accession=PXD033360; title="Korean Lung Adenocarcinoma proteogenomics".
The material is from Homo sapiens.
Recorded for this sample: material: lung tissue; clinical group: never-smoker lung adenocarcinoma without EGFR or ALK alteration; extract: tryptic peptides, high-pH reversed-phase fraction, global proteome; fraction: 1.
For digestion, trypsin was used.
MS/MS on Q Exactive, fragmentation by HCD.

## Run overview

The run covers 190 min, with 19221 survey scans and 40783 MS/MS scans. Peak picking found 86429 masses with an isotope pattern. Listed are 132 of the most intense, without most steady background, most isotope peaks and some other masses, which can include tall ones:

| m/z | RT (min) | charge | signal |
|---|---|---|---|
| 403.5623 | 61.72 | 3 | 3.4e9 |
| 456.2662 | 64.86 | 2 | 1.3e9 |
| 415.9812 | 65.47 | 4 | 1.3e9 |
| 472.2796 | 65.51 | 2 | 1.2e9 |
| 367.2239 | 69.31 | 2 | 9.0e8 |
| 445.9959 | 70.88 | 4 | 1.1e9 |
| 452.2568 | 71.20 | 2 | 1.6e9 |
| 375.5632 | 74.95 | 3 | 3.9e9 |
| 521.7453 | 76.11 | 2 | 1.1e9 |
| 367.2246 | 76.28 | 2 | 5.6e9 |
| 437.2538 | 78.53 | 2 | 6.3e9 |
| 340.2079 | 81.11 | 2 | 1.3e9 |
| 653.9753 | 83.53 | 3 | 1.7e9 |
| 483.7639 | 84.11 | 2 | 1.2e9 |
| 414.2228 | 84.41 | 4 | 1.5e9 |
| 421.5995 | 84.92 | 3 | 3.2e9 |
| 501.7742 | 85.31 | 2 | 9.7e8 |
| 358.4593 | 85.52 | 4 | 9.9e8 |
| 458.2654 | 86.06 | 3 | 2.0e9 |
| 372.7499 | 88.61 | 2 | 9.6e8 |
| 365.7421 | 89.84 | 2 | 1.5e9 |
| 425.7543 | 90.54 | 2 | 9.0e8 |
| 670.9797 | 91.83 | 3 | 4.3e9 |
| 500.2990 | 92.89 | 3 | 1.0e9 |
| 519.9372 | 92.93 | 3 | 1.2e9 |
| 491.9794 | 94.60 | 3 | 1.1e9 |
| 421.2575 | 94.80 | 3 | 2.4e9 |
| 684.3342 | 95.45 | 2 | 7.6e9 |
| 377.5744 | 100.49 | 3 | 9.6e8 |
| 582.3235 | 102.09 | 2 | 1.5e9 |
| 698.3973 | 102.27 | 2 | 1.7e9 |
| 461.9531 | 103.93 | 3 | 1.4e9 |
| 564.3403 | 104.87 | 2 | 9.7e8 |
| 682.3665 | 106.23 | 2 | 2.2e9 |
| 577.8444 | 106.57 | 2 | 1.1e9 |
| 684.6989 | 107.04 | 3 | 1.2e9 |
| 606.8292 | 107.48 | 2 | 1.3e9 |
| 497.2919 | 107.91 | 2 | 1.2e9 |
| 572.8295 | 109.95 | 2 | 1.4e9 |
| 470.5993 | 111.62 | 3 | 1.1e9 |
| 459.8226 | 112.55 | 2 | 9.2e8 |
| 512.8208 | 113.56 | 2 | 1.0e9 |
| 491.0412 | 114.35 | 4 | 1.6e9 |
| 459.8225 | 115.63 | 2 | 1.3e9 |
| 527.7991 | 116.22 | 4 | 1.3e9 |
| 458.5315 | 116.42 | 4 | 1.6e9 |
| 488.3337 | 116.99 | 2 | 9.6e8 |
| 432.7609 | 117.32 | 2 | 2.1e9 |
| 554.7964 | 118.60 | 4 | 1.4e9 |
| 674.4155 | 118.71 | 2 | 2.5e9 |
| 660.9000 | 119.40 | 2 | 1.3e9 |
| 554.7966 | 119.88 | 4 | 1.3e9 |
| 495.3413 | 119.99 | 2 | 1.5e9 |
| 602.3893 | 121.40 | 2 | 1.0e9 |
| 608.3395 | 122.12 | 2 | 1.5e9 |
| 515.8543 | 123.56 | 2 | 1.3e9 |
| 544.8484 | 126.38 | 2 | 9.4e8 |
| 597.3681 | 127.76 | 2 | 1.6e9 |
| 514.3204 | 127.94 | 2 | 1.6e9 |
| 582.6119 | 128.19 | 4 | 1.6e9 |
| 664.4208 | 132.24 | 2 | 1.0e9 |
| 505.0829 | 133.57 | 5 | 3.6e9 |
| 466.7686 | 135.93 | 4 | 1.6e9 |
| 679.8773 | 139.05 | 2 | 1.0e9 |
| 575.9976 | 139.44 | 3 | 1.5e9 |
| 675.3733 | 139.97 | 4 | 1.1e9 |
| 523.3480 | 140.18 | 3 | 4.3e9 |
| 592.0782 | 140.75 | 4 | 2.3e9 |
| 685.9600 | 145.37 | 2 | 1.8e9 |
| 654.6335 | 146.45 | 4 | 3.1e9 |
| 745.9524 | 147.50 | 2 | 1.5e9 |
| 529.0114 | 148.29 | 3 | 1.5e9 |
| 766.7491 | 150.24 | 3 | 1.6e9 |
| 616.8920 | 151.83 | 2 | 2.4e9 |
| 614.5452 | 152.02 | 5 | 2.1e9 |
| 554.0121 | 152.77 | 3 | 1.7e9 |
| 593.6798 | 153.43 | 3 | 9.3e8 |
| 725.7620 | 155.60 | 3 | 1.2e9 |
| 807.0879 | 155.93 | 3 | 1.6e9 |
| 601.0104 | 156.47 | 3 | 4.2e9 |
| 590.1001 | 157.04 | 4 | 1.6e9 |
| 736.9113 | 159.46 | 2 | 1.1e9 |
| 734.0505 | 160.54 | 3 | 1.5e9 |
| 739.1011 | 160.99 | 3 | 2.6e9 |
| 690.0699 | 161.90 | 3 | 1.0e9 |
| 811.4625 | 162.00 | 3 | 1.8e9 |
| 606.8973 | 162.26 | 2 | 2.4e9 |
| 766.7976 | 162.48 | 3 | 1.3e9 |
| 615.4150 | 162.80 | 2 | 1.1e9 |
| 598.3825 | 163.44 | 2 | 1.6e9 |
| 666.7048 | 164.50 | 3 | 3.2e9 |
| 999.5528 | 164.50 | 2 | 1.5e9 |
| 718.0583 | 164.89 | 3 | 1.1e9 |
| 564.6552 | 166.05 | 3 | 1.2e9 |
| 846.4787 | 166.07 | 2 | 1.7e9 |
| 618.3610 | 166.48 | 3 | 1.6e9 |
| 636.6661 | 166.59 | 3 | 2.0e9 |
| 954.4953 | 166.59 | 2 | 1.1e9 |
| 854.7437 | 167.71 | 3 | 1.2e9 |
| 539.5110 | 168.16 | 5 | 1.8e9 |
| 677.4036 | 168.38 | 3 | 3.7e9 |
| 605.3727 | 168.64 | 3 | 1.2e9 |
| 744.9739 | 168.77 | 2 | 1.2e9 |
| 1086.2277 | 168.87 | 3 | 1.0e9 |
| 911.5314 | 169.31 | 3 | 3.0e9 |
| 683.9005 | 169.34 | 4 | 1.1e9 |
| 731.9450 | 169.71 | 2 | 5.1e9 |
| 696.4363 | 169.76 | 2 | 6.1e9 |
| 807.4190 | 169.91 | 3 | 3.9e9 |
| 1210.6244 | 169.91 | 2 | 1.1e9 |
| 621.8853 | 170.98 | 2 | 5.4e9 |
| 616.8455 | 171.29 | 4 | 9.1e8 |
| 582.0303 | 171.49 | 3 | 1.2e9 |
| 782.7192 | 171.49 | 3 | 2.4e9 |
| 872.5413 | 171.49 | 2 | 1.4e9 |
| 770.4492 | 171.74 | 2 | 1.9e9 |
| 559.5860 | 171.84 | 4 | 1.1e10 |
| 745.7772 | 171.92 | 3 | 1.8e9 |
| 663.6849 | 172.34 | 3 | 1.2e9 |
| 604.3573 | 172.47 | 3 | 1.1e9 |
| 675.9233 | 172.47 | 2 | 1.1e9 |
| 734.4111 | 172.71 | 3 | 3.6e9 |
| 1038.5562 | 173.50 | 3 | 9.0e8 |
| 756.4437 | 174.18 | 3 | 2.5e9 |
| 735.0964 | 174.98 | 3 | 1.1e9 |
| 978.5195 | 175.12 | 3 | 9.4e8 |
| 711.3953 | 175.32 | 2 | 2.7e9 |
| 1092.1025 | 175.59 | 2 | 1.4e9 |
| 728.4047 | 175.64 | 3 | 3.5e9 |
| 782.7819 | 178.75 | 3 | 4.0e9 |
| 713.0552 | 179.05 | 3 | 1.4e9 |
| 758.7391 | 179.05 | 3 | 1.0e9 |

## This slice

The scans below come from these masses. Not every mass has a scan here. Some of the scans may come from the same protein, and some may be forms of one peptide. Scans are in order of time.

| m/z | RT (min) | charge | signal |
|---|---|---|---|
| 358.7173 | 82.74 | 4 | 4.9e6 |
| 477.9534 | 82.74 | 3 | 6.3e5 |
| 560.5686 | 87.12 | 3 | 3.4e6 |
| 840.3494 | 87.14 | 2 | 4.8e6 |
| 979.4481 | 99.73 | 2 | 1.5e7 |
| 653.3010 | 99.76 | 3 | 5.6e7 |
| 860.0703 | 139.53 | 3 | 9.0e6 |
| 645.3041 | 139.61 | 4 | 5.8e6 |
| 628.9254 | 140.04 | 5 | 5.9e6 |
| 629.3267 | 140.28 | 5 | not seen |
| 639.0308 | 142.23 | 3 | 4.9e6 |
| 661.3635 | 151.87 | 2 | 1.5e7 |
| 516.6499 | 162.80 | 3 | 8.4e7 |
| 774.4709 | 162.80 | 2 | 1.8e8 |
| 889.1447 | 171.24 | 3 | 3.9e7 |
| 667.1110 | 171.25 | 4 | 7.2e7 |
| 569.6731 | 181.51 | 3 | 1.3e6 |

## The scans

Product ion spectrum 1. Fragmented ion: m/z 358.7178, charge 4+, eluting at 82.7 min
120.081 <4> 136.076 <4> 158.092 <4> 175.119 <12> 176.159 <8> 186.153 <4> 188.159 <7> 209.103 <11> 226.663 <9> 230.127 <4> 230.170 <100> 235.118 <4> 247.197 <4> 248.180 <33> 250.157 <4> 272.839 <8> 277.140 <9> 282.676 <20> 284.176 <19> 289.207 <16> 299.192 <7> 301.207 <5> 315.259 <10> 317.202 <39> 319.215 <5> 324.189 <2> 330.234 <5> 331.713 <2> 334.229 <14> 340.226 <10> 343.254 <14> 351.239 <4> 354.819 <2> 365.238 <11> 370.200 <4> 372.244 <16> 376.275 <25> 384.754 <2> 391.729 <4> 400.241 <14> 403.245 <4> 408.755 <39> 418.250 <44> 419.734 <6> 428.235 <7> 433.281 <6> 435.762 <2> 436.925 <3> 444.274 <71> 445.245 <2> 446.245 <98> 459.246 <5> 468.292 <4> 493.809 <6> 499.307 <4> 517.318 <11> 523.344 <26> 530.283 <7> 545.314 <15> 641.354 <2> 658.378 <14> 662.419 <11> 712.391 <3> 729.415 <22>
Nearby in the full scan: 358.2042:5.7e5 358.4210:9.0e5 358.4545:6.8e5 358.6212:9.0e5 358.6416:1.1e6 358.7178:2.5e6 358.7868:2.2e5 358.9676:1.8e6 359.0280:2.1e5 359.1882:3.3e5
Candidate sequences: {"[TMT6plex]-SEVAHRFK[TMT6plex]": "99%"}
From: Albumin (ALB, P02768)
Labelled peaks:
y1+: 376.275
y2+: 523.344
y3++: 340.226
y4++: 408.755
y4+++: 272.839
y5++: 444.274
y6++: 493.809
b1+: 317.202
b2+: 446.245
b3+: 545.314
y3-NH3+: 662.419
y3-NH3++: 331.713
y4-NH3++: 400.241
y5-NH3++: 435.762
b2-H2O+: 428.235
a1+: 289.207
a2+: 418.250
a3+: 517.318
AH internal: 209.103
immonium F: 120.081
whole tag: 230.170

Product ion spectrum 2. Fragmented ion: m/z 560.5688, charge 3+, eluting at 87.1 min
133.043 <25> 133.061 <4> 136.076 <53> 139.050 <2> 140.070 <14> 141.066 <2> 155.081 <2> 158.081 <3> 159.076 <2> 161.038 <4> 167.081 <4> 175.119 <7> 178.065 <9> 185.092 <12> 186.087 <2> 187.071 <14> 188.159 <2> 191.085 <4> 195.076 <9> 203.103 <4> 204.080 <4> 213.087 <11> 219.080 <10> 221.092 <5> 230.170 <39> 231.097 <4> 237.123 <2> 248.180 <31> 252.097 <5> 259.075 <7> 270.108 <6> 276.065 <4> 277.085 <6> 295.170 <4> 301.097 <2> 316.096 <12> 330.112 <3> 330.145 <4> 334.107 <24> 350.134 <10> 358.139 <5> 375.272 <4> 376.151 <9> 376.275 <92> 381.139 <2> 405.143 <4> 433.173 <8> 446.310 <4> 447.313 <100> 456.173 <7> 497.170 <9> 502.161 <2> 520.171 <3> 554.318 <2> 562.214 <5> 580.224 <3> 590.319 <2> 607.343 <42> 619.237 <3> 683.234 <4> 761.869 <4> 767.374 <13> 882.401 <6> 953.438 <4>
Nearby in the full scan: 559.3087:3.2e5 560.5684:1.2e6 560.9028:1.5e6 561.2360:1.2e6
Candidate sequences: {"ETYGEM[Oxidation]ADC[Carbamidomethyl]C[Carbamidomethyl]AK[TMT6plex]": "99%"}
From: Albumin (ALB, P02768)
Labelled peaks:
y1+: 376.275
y2+: 447.313
y3+: 607.343
y4+: 767.374
y5+: 882.401
y6+: 953.438
b2+: 231.097
b5+: 580.224
y3-NH3+: 590.319
b2-H2O+: 213.087
b3-H2O+: 376.151
b4-H2O+: 433.173
b5-H2O+: 562.214
a2+: 203.103
GE-CO internal: 159.076
GE internal: 187.071
M[Oxidation]A-CO internal: 191.085
M[Oxidation]A internal: 219.080
YG internal: 221.092
EM[Oxidation]-H2O internal: 259.075
DC[Carbamidomethyl] internal: 276.065
EM[Oxidation] internal: 277.085
GEM[Oxidation]-H2O internal: 316.096
GEM[Oxidation] internal: 334.107
YGE internal: 350.134
GEM[Oxidation]A internal: 405.143
YGEM[Oxidation] internal: 497.170
immonium C(cam): 133.043
immonium Y: 136.076
whole tag: 230.170

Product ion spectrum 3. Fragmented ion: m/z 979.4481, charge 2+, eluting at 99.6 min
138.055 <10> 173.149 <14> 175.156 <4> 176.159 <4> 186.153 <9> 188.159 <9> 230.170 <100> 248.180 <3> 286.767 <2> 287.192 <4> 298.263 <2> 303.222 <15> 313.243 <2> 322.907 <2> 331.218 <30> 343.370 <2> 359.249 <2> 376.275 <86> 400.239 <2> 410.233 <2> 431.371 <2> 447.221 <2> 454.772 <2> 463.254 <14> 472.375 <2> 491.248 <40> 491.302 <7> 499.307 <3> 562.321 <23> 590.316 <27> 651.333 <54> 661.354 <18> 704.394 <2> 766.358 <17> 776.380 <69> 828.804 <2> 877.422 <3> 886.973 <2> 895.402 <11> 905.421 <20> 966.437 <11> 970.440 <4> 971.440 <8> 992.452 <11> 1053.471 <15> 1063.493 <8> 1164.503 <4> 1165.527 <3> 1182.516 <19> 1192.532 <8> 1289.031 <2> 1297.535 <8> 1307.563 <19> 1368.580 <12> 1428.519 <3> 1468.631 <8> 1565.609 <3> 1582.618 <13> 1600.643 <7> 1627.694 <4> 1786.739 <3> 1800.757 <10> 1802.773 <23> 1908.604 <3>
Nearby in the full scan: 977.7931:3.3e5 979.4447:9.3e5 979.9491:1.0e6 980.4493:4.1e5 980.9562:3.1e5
Candidate sequences: {"[TMT6plex]-TC[Carbamidomethyl]VADESAEN[Deamidated]C[Carbamidomethyl]DK[TMT6plex]": "99%"}
From: Albumin (ALB, P02768)
Labelled peaks:
y1+: 376.275
y2+: 491.302
y3+: 651.333
y4+: 766.358
y5+: 895.402
y6+: 966.437
y7+: 1053.471
y8+: 1182.516
y9+: 1297.535
y10+: 1368.580
b1+: 331.218
b2+: 491.248
b3+: 590.316
b4+: 661.354
b5+: 776.380
b6+: 905.421
b7+: 992.452
b8+: 1063.493
b9+: 1192.532
b10+: 1307.563
b12+: 1582.618
y1-NH3+: 359.249
y8-H2O+: 1164.503
a1+: 303.222
a2+: 463.254
a3+: 562.321
a6+: 877.422
precursor-H2O++: 970.440
whole tag: 230.170

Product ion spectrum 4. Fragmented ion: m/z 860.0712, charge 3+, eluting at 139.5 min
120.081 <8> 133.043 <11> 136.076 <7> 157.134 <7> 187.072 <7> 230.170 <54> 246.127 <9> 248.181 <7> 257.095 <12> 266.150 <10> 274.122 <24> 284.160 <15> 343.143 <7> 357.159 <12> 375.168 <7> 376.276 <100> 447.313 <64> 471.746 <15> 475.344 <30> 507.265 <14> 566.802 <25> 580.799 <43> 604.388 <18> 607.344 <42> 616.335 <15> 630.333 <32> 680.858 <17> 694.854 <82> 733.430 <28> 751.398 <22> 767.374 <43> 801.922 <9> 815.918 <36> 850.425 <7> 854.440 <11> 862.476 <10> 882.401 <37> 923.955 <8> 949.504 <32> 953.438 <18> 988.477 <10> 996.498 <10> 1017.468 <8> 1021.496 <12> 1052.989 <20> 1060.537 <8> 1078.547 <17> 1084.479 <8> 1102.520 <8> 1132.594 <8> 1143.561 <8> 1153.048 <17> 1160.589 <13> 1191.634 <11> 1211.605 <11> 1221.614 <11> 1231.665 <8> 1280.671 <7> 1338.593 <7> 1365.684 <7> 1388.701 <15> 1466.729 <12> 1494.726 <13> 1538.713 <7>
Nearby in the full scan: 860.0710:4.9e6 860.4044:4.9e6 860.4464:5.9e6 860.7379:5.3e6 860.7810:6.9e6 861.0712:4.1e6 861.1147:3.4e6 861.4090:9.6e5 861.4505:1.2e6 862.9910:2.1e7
Relative to scan 2, this peptide measures about 898.51 Da heavier. The peaks in common include that scan's y1+, y2+, y3+, y4+, y5+ and y6+.
Candidate sequences: {"LC[Carbamidomethyl]TVATLRETYGEMADC[Carbamidomethyl]C[Carbamidomethyl]AK[TMT6plex]": "99%"}
From: Albumin (ALB, P02768)
Labelled peaks:
y1+: 376.276
y2+: 447.313
y3+: 607.344
y4+: 767.374
y5+: 882.401
y6+: 953.438
y7+: 1084.479
y15++: 1017.468
y16++: 1052.989
y17++: 1102.520
y18++: 1153.048
b2+: 274.122
b3+: 375.168
b12+: 1365.684
b13+: 1494.726
b3-H2O+: 357.159
a2+: 246.127
a13+: 1466.729
immonium C(cam): 133.043
immonium Y: 136.076
whole tag: 230.170

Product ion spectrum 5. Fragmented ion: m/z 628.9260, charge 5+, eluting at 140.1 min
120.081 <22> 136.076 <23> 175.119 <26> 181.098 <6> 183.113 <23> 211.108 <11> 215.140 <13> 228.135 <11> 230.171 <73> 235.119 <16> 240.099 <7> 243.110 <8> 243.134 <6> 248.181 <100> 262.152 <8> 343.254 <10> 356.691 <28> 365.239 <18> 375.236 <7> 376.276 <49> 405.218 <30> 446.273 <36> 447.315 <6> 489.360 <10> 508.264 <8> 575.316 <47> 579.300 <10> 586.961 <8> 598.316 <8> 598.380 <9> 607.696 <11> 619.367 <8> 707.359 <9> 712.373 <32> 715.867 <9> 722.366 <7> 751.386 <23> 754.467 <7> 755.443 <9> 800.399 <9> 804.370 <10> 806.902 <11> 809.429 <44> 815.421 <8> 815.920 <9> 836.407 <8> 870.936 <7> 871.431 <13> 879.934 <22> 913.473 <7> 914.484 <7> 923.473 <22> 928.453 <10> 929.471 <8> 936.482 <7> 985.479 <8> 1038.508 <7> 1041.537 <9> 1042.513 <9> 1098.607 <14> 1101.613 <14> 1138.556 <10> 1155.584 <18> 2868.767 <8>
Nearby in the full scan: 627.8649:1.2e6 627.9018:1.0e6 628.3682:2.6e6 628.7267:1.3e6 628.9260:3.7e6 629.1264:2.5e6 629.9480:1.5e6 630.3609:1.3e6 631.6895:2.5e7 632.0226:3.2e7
Candidate sequences: {"[TMT6plex]-LNQSQREELGLIEQAYDNPHEALSR as its M+1 isotope": "90%"}
From: Pre-mRNA-processing-splicing factor 8 (PRPF8, Q6P2Q9)
Labelled peaks:
y1+: 175.119
y2+: 262.152
y3+: 375.236
y4+: 446.273
y5+: 575.316
y6+: 712.373
y6++: 356.691
y7+: 809.429
y7++: 405.218
y8+: 923.473
y9+: 1038.508
b1+: 343.254
immonium Y: 136.076
whole tag: 230.171

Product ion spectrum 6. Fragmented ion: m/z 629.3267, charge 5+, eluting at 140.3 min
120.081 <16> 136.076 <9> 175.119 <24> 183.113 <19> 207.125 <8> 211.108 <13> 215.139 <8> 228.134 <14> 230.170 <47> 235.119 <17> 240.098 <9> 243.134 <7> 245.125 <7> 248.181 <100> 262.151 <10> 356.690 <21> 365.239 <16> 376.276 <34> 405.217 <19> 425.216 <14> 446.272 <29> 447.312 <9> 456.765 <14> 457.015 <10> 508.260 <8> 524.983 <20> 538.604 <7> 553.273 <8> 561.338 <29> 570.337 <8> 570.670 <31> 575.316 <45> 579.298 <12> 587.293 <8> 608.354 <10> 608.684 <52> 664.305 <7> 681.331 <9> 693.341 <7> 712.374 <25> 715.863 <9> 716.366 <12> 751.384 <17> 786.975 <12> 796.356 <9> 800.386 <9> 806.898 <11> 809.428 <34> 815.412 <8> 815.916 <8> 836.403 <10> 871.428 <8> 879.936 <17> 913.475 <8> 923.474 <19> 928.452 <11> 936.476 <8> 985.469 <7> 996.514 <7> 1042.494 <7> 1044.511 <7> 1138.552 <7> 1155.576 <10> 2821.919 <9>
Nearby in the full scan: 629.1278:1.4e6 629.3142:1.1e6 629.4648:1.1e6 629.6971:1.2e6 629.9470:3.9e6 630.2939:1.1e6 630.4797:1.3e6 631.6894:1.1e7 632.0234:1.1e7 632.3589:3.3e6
Candidate sequences: {"[TMT6plex]-LNQSQREELGLIEQAYDNPHEALSR as its M+3 isotope": "85%"}
From: Pre-mRNA-processing-splicing factor 8 (PRPF8, Q6P2Q9)
Labelled peaks:
y1+: 175.119
y2+: 262.151
y4+: 446.272
y5+: 575.316
y6+: 712.374
y6++: 356.690
y7+: 809.428
y7++: 405.217
y8+: 923.474
y2-NH3+: 245.125
immonium Y: 136.076
whole tag: 230.170

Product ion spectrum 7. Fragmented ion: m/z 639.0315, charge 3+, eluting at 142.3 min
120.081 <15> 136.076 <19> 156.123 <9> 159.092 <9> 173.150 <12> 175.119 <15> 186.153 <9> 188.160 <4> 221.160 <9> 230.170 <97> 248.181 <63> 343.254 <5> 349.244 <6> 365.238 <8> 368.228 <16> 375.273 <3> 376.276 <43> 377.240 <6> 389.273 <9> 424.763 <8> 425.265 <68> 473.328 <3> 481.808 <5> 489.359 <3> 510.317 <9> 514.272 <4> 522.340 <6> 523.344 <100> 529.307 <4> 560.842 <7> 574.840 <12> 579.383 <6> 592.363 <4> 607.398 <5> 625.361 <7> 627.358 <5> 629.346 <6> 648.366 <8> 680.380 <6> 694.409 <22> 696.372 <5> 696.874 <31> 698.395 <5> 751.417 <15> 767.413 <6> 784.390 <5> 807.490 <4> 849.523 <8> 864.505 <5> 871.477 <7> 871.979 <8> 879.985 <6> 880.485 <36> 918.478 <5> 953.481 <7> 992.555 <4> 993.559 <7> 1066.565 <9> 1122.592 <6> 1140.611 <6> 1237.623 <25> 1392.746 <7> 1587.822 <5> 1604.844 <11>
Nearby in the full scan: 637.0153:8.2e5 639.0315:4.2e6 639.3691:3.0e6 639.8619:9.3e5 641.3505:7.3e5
Candidate sequences: {"[TMT6plex]-FK[TMT6plex]DLGEEN[Deamidated]FK[TMT6plex]": "99%"}
From: Albumin (ALB, P02768)
Labelled peaks:
y1+: 376.276
y2+: 523.344
y4+: 767.413
y6+: 953.481
y7+: 1066.565
b1+: 377.240
b3+: 849.523
b3++: 425.265
b4++: 481.808
b5++: 510.317
b6++: 574.840
b8+: 1392.746
b8++: 696.874
a1+: 349.244
immonium F: 120.081
whole tag: 230.170

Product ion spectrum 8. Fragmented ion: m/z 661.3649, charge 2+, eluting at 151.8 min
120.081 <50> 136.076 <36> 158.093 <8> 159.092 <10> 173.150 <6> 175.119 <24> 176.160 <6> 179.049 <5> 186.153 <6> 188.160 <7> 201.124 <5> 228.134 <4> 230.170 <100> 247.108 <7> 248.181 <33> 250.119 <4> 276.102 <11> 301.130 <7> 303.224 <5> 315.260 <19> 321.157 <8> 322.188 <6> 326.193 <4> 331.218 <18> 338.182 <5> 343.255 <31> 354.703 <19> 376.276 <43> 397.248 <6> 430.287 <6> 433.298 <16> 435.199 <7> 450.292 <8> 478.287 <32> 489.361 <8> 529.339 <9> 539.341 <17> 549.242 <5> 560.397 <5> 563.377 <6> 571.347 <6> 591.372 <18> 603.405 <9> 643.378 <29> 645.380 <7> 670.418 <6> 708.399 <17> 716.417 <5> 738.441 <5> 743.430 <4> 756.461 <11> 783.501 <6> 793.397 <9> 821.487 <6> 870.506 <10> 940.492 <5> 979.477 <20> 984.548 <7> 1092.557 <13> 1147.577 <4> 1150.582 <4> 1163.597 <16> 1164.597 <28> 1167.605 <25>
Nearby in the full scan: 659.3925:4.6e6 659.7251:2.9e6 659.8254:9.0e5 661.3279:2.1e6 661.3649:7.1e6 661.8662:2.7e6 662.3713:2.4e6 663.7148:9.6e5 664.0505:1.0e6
Candidate sequences: {"[TMT6plex]-LWNLNNYR": "99%"}
From: Pre-mRNA-processing-splicing factor 8 (PRPF8, Q6P2Q9)
Labelled peaks:
y1+: 175.119
y2+: 338.182
y6+: 793.397
y7+: 979.477
b1+: 343.255
b2+: 529.339
b3+: 643.378
b4+: 756.461
b5+: 870.506
b6+: 984.548
y1-NH3+: 158.093
y2-NH3+: 321.157
y3-NH3+: 435.199
y4-NH3+: 549.242
a1+: 315.260
immonium Y: 136.076
immonium W: 159.092
whole tag: 230.170

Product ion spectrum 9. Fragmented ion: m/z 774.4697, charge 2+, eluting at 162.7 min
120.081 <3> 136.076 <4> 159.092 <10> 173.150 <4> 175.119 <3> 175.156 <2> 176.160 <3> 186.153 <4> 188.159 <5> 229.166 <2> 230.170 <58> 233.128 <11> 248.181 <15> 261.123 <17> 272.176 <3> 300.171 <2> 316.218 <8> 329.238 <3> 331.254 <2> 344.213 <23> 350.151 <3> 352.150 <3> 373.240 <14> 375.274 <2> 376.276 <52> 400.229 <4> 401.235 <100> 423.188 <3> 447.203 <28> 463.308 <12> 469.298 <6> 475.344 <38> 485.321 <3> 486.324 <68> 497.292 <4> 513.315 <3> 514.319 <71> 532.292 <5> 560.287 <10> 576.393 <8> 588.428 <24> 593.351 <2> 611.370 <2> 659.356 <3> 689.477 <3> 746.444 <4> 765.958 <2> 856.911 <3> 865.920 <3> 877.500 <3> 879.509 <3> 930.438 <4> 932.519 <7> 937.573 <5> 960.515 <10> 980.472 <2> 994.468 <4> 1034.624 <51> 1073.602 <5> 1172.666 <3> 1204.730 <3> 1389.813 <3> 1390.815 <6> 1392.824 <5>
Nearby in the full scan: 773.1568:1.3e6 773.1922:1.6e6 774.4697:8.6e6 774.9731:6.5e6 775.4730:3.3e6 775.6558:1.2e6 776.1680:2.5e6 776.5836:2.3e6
Candidate sequences: {"[TMT6plex]-NGIPYWIVK[TMT6plex]": "99%"}
From: Pro-cathepsin H (CTSH, P09668)
Labelled peaks:
y1+: 376.276
y2+: 475.344
y3+: 588.428
y5+: 937.573
y6+: 1034.624
y8+: 1204.730
b1+: 344.213
b2+: 401.235
b3+: 514.319
b4+: 611.370
b6+: 960.515
b7+: 1073.602
b8+: 1172.666
b3-NH3+: 497.292
a1+: 316.218
a2+: 373.240
a3+: 486.324
a6+: 932.519
precursor-NH3++: 765.958
PY-CO internal: 233.128
PY internal: 261.123
WI-CO internal: 272.176
WI internal: 300.171
YW internal: 350.151
PYW internal: 447.203
IPYW internal: 560.287
PYWIV internal: 659.356
immonium Y: 136.076
immonium W: 159.092
whole tag: 230.170

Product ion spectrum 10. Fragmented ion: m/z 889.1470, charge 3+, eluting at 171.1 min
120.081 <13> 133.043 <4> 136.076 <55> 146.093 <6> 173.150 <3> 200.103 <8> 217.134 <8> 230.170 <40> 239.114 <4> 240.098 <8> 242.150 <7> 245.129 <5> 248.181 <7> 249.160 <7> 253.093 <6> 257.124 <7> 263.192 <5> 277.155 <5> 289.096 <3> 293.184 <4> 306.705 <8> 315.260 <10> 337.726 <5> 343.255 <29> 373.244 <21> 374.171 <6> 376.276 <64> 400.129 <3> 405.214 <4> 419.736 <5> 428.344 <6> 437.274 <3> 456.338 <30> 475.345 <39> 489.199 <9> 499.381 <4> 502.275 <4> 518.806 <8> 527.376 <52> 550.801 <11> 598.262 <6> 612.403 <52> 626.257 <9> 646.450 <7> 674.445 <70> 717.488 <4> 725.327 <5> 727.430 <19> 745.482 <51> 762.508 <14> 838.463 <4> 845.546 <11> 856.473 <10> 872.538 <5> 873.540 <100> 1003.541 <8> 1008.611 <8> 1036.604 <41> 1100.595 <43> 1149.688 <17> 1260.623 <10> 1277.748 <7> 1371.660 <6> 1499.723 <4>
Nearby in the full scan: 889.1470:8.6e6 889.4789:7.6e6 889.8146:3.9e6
Candidate sequences: {"[TMT6plex]-LIAFAQYLQQC[Carbamidomethyl]PFEDHVK[TMT6plex]": "99%"}
From: Albumin (ALB, P02768)
Labelled peaks:
y1+: 376.276
y2+: 475.345
y3+: 612.403
y3++: 306.705
y4+: 727.430
y5+: 856.473
y6+: 1003.541
y6++: 502.275
y7+: 1100.595
y7++: 550.801
y8+: 1260.623
b1+: 343.255
b2+: 456.338
b3+: 527.376
b4+: 674.445
b5+: 745.482
b6+: 873.540
b7+: 1036.604
b8+: 1149.688
b9+: 1277.748
y5-H2O+: 838.463
y5-H2O++: 419.736
y9-NH3+: 1371.660
y10-NH3+: 1499.723
a1+: 315.260
a2+: 428.344
a3+: 499.381
a4+: 646.450
a5+: 717.488
a6+: 845.546
a7+: 1008.611
AQ internal: 200.103
PF-CO internal: 217.134
LQ internal: 242.150
PF internal: 245.129
YL-CO internal: 249.160
DH internal: 253.093
QQ internal: 257.124
YL internal: 277.155
QC[Carbamidomethyl] internal: 289.096
PFE internal: 374.171
QYL internal: 405.214
PFED internal: 489.199
PFEDH internal: 626.257
PFEDHV internal: 725.327
immonium F: 120.081
immonium C(cam): 133.043
immonium Y: 136.076
whole tag: 230.170

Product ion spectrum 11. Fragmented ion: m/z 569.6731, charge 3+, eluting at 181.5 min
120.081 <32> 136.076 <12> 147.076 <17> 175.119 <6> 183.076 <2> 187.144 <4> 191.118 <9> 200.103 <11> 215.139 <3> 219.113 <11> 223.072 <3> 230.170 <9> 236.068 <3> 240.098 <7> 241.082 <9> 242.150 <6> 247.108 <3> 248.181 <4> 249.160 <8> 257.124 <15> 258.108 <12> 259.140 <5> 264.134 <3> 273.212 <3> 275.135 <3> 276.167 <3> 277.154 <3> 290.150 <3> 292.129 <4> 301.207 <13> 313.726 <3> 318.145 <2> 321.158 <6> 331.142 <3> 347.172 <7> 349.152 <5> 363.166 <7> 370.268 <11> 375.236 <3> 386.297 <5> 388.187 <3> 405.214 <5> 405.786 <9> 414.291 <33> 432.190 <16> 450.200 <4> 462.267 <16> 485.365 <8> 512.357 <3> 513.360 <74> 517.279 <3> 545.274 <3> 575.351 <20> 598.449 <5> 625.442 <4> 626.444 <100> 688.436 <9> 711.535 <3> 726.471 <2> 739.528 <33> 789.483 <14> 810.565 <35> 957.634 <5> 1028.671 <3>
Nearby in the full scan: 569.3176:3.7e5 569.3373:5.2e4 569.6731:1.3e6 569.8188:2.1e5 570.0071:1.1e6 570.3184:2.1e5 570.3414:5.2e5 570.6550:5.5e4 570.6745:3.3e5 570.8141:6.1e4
Candidate sequences: {"[TMT6plex]-ALVLIAFAQYLQQ": "99%"}
From: Albumin (ALB, P02768)
Labelled peaks:
y1+: 147.076
y2+: 275.135
b1+: 301.207
b2+: 414.291
b3+: 513.360
b4+: 626.444
b5+: 739.528
b6+: 810.565
b7+: 957.634
b8+: 1028.671
y2-H2O+: 257.124
y2-NH3+: 258.108
a1+: 273.212
a2+: 386.297
a3+: 485.365
a4+: 598.449
a5+: 711.535
AF-CO internal: 191.118
AQ internal: 200.103
AF internal: 219.113
LQ internal: 242.150
YL-CO internal: 249.160
QY-CO internal: 264.134
YL internal: 277.154
AFA internal: 290.150
QY internal: 292.129
FAQ internal: 347.172
AQY internal: 363.166
QYL internal: 405.214
immonium F: 120.081
immonium Y: 136.076
whole tag: 230.170

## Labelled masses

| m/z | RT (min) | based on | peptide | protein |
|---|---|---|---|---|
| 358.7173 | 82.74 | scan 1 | [TMT6plex]-SEVAHRFK[TMT6plex] | ALB |
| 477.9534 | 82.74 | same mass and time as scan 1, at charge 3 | [TMT6plex]-SEVAHRFK[TMT6plex] | ALB |
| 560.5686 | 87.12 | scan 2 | ETYGEM[Oxidation]ADC[Carbamidomethyl]C[Carbamidomethyl]AK[TMT6plex] | ALB |
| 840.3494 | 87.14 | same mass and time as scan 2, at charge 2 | ETYGEM[Oxidation]ADC[Carbamidomethyl]C[Carbamidomethyl]AK[TMT6plex] | ALB |
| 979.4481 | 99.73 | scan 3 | [TMT6plex]-TC[Carbamidomethyl]VADESAEN[Deamidated]C[Carbamidomethyl]DK[TMT6plex] | ALB |
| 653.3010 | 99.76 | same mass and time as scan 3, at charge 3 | [TMT6plex]-TC[Carbamidomethyl]VADESAEN[Deamidated]C[Carbamidomethyl]DK[TMT6plex] | ALB |
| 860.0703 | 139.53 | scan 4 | LC[Carbamidomethyl]TVATLRETYGEMADC[Carbamidomethyl]C[Carbamidomethyl]AK[TMT6plex] | ALB |
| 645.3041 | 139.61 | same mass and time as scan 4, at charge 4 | LC[Carbamidomethyl]TVATLRETYGEMADC[Carbamidomethyl]C[Carbamidomethyl]AK[TMT6plex] | ALB |
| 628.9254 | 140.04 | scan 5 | [TMT6plex]-LNQSQREELGLIEQAYDNPHEALSR as its M+1 isotope | PRPF8 |
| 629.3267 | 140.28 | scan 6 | [TMT6plex]-LNQSQREELGLIEQAYDNPHEALSR as its M+3 isotope | PRPF8 |
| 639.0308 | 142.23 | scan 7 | [TMT6plex]-FK[TMT6plex]DLGEEN[Deamidated]FK[TMT6plex] | ALB |
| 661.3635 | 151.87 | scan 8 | [TMT6plex]-LWNLNNYR | PRPF8 |
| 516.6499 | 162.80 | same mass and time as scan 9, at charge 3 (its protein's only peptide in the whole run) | [TMT6plex]-NGIPYWIVK[TMT6plex] | CTSH (rests on one peptide) |
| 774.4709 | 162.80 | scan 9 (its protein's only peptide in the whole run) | [TMT6plex]-NGIPYWIVK[TMT6plex] | CTSH (rests on one peptide) |
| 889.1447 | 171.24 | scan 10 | [TMT6plex]-LIAFAQYLQQC[Carbamidomethyl]PFEDHVK[TMT6plex] | ALB |
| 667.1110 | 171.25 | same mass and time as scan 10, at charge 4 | [TMT6plex]-LIAFAQYLQQC[Carbamidomethyl]PFEDHVK[TMT6plex] | ALB |
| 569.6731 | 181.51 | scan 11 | [TMT6plex]-ALVLIAFAQYLQQ | ALB |

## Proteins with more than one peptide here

- Scans 1, 2, 3, 4, 7, 10 and 11: 7 peptides of Albumin (ALB, P02768). These scans cover residues 29-65, 76-88 and 98-117 of its 609 residues.
- Scans 5, 6 and 8: 2 peptides of Pre-mRNA-processing-splicing factor 8 (PRPF8, Q6P2Q9). These scans cover residues 856-880 and 1464-1471 of its 2335 residues.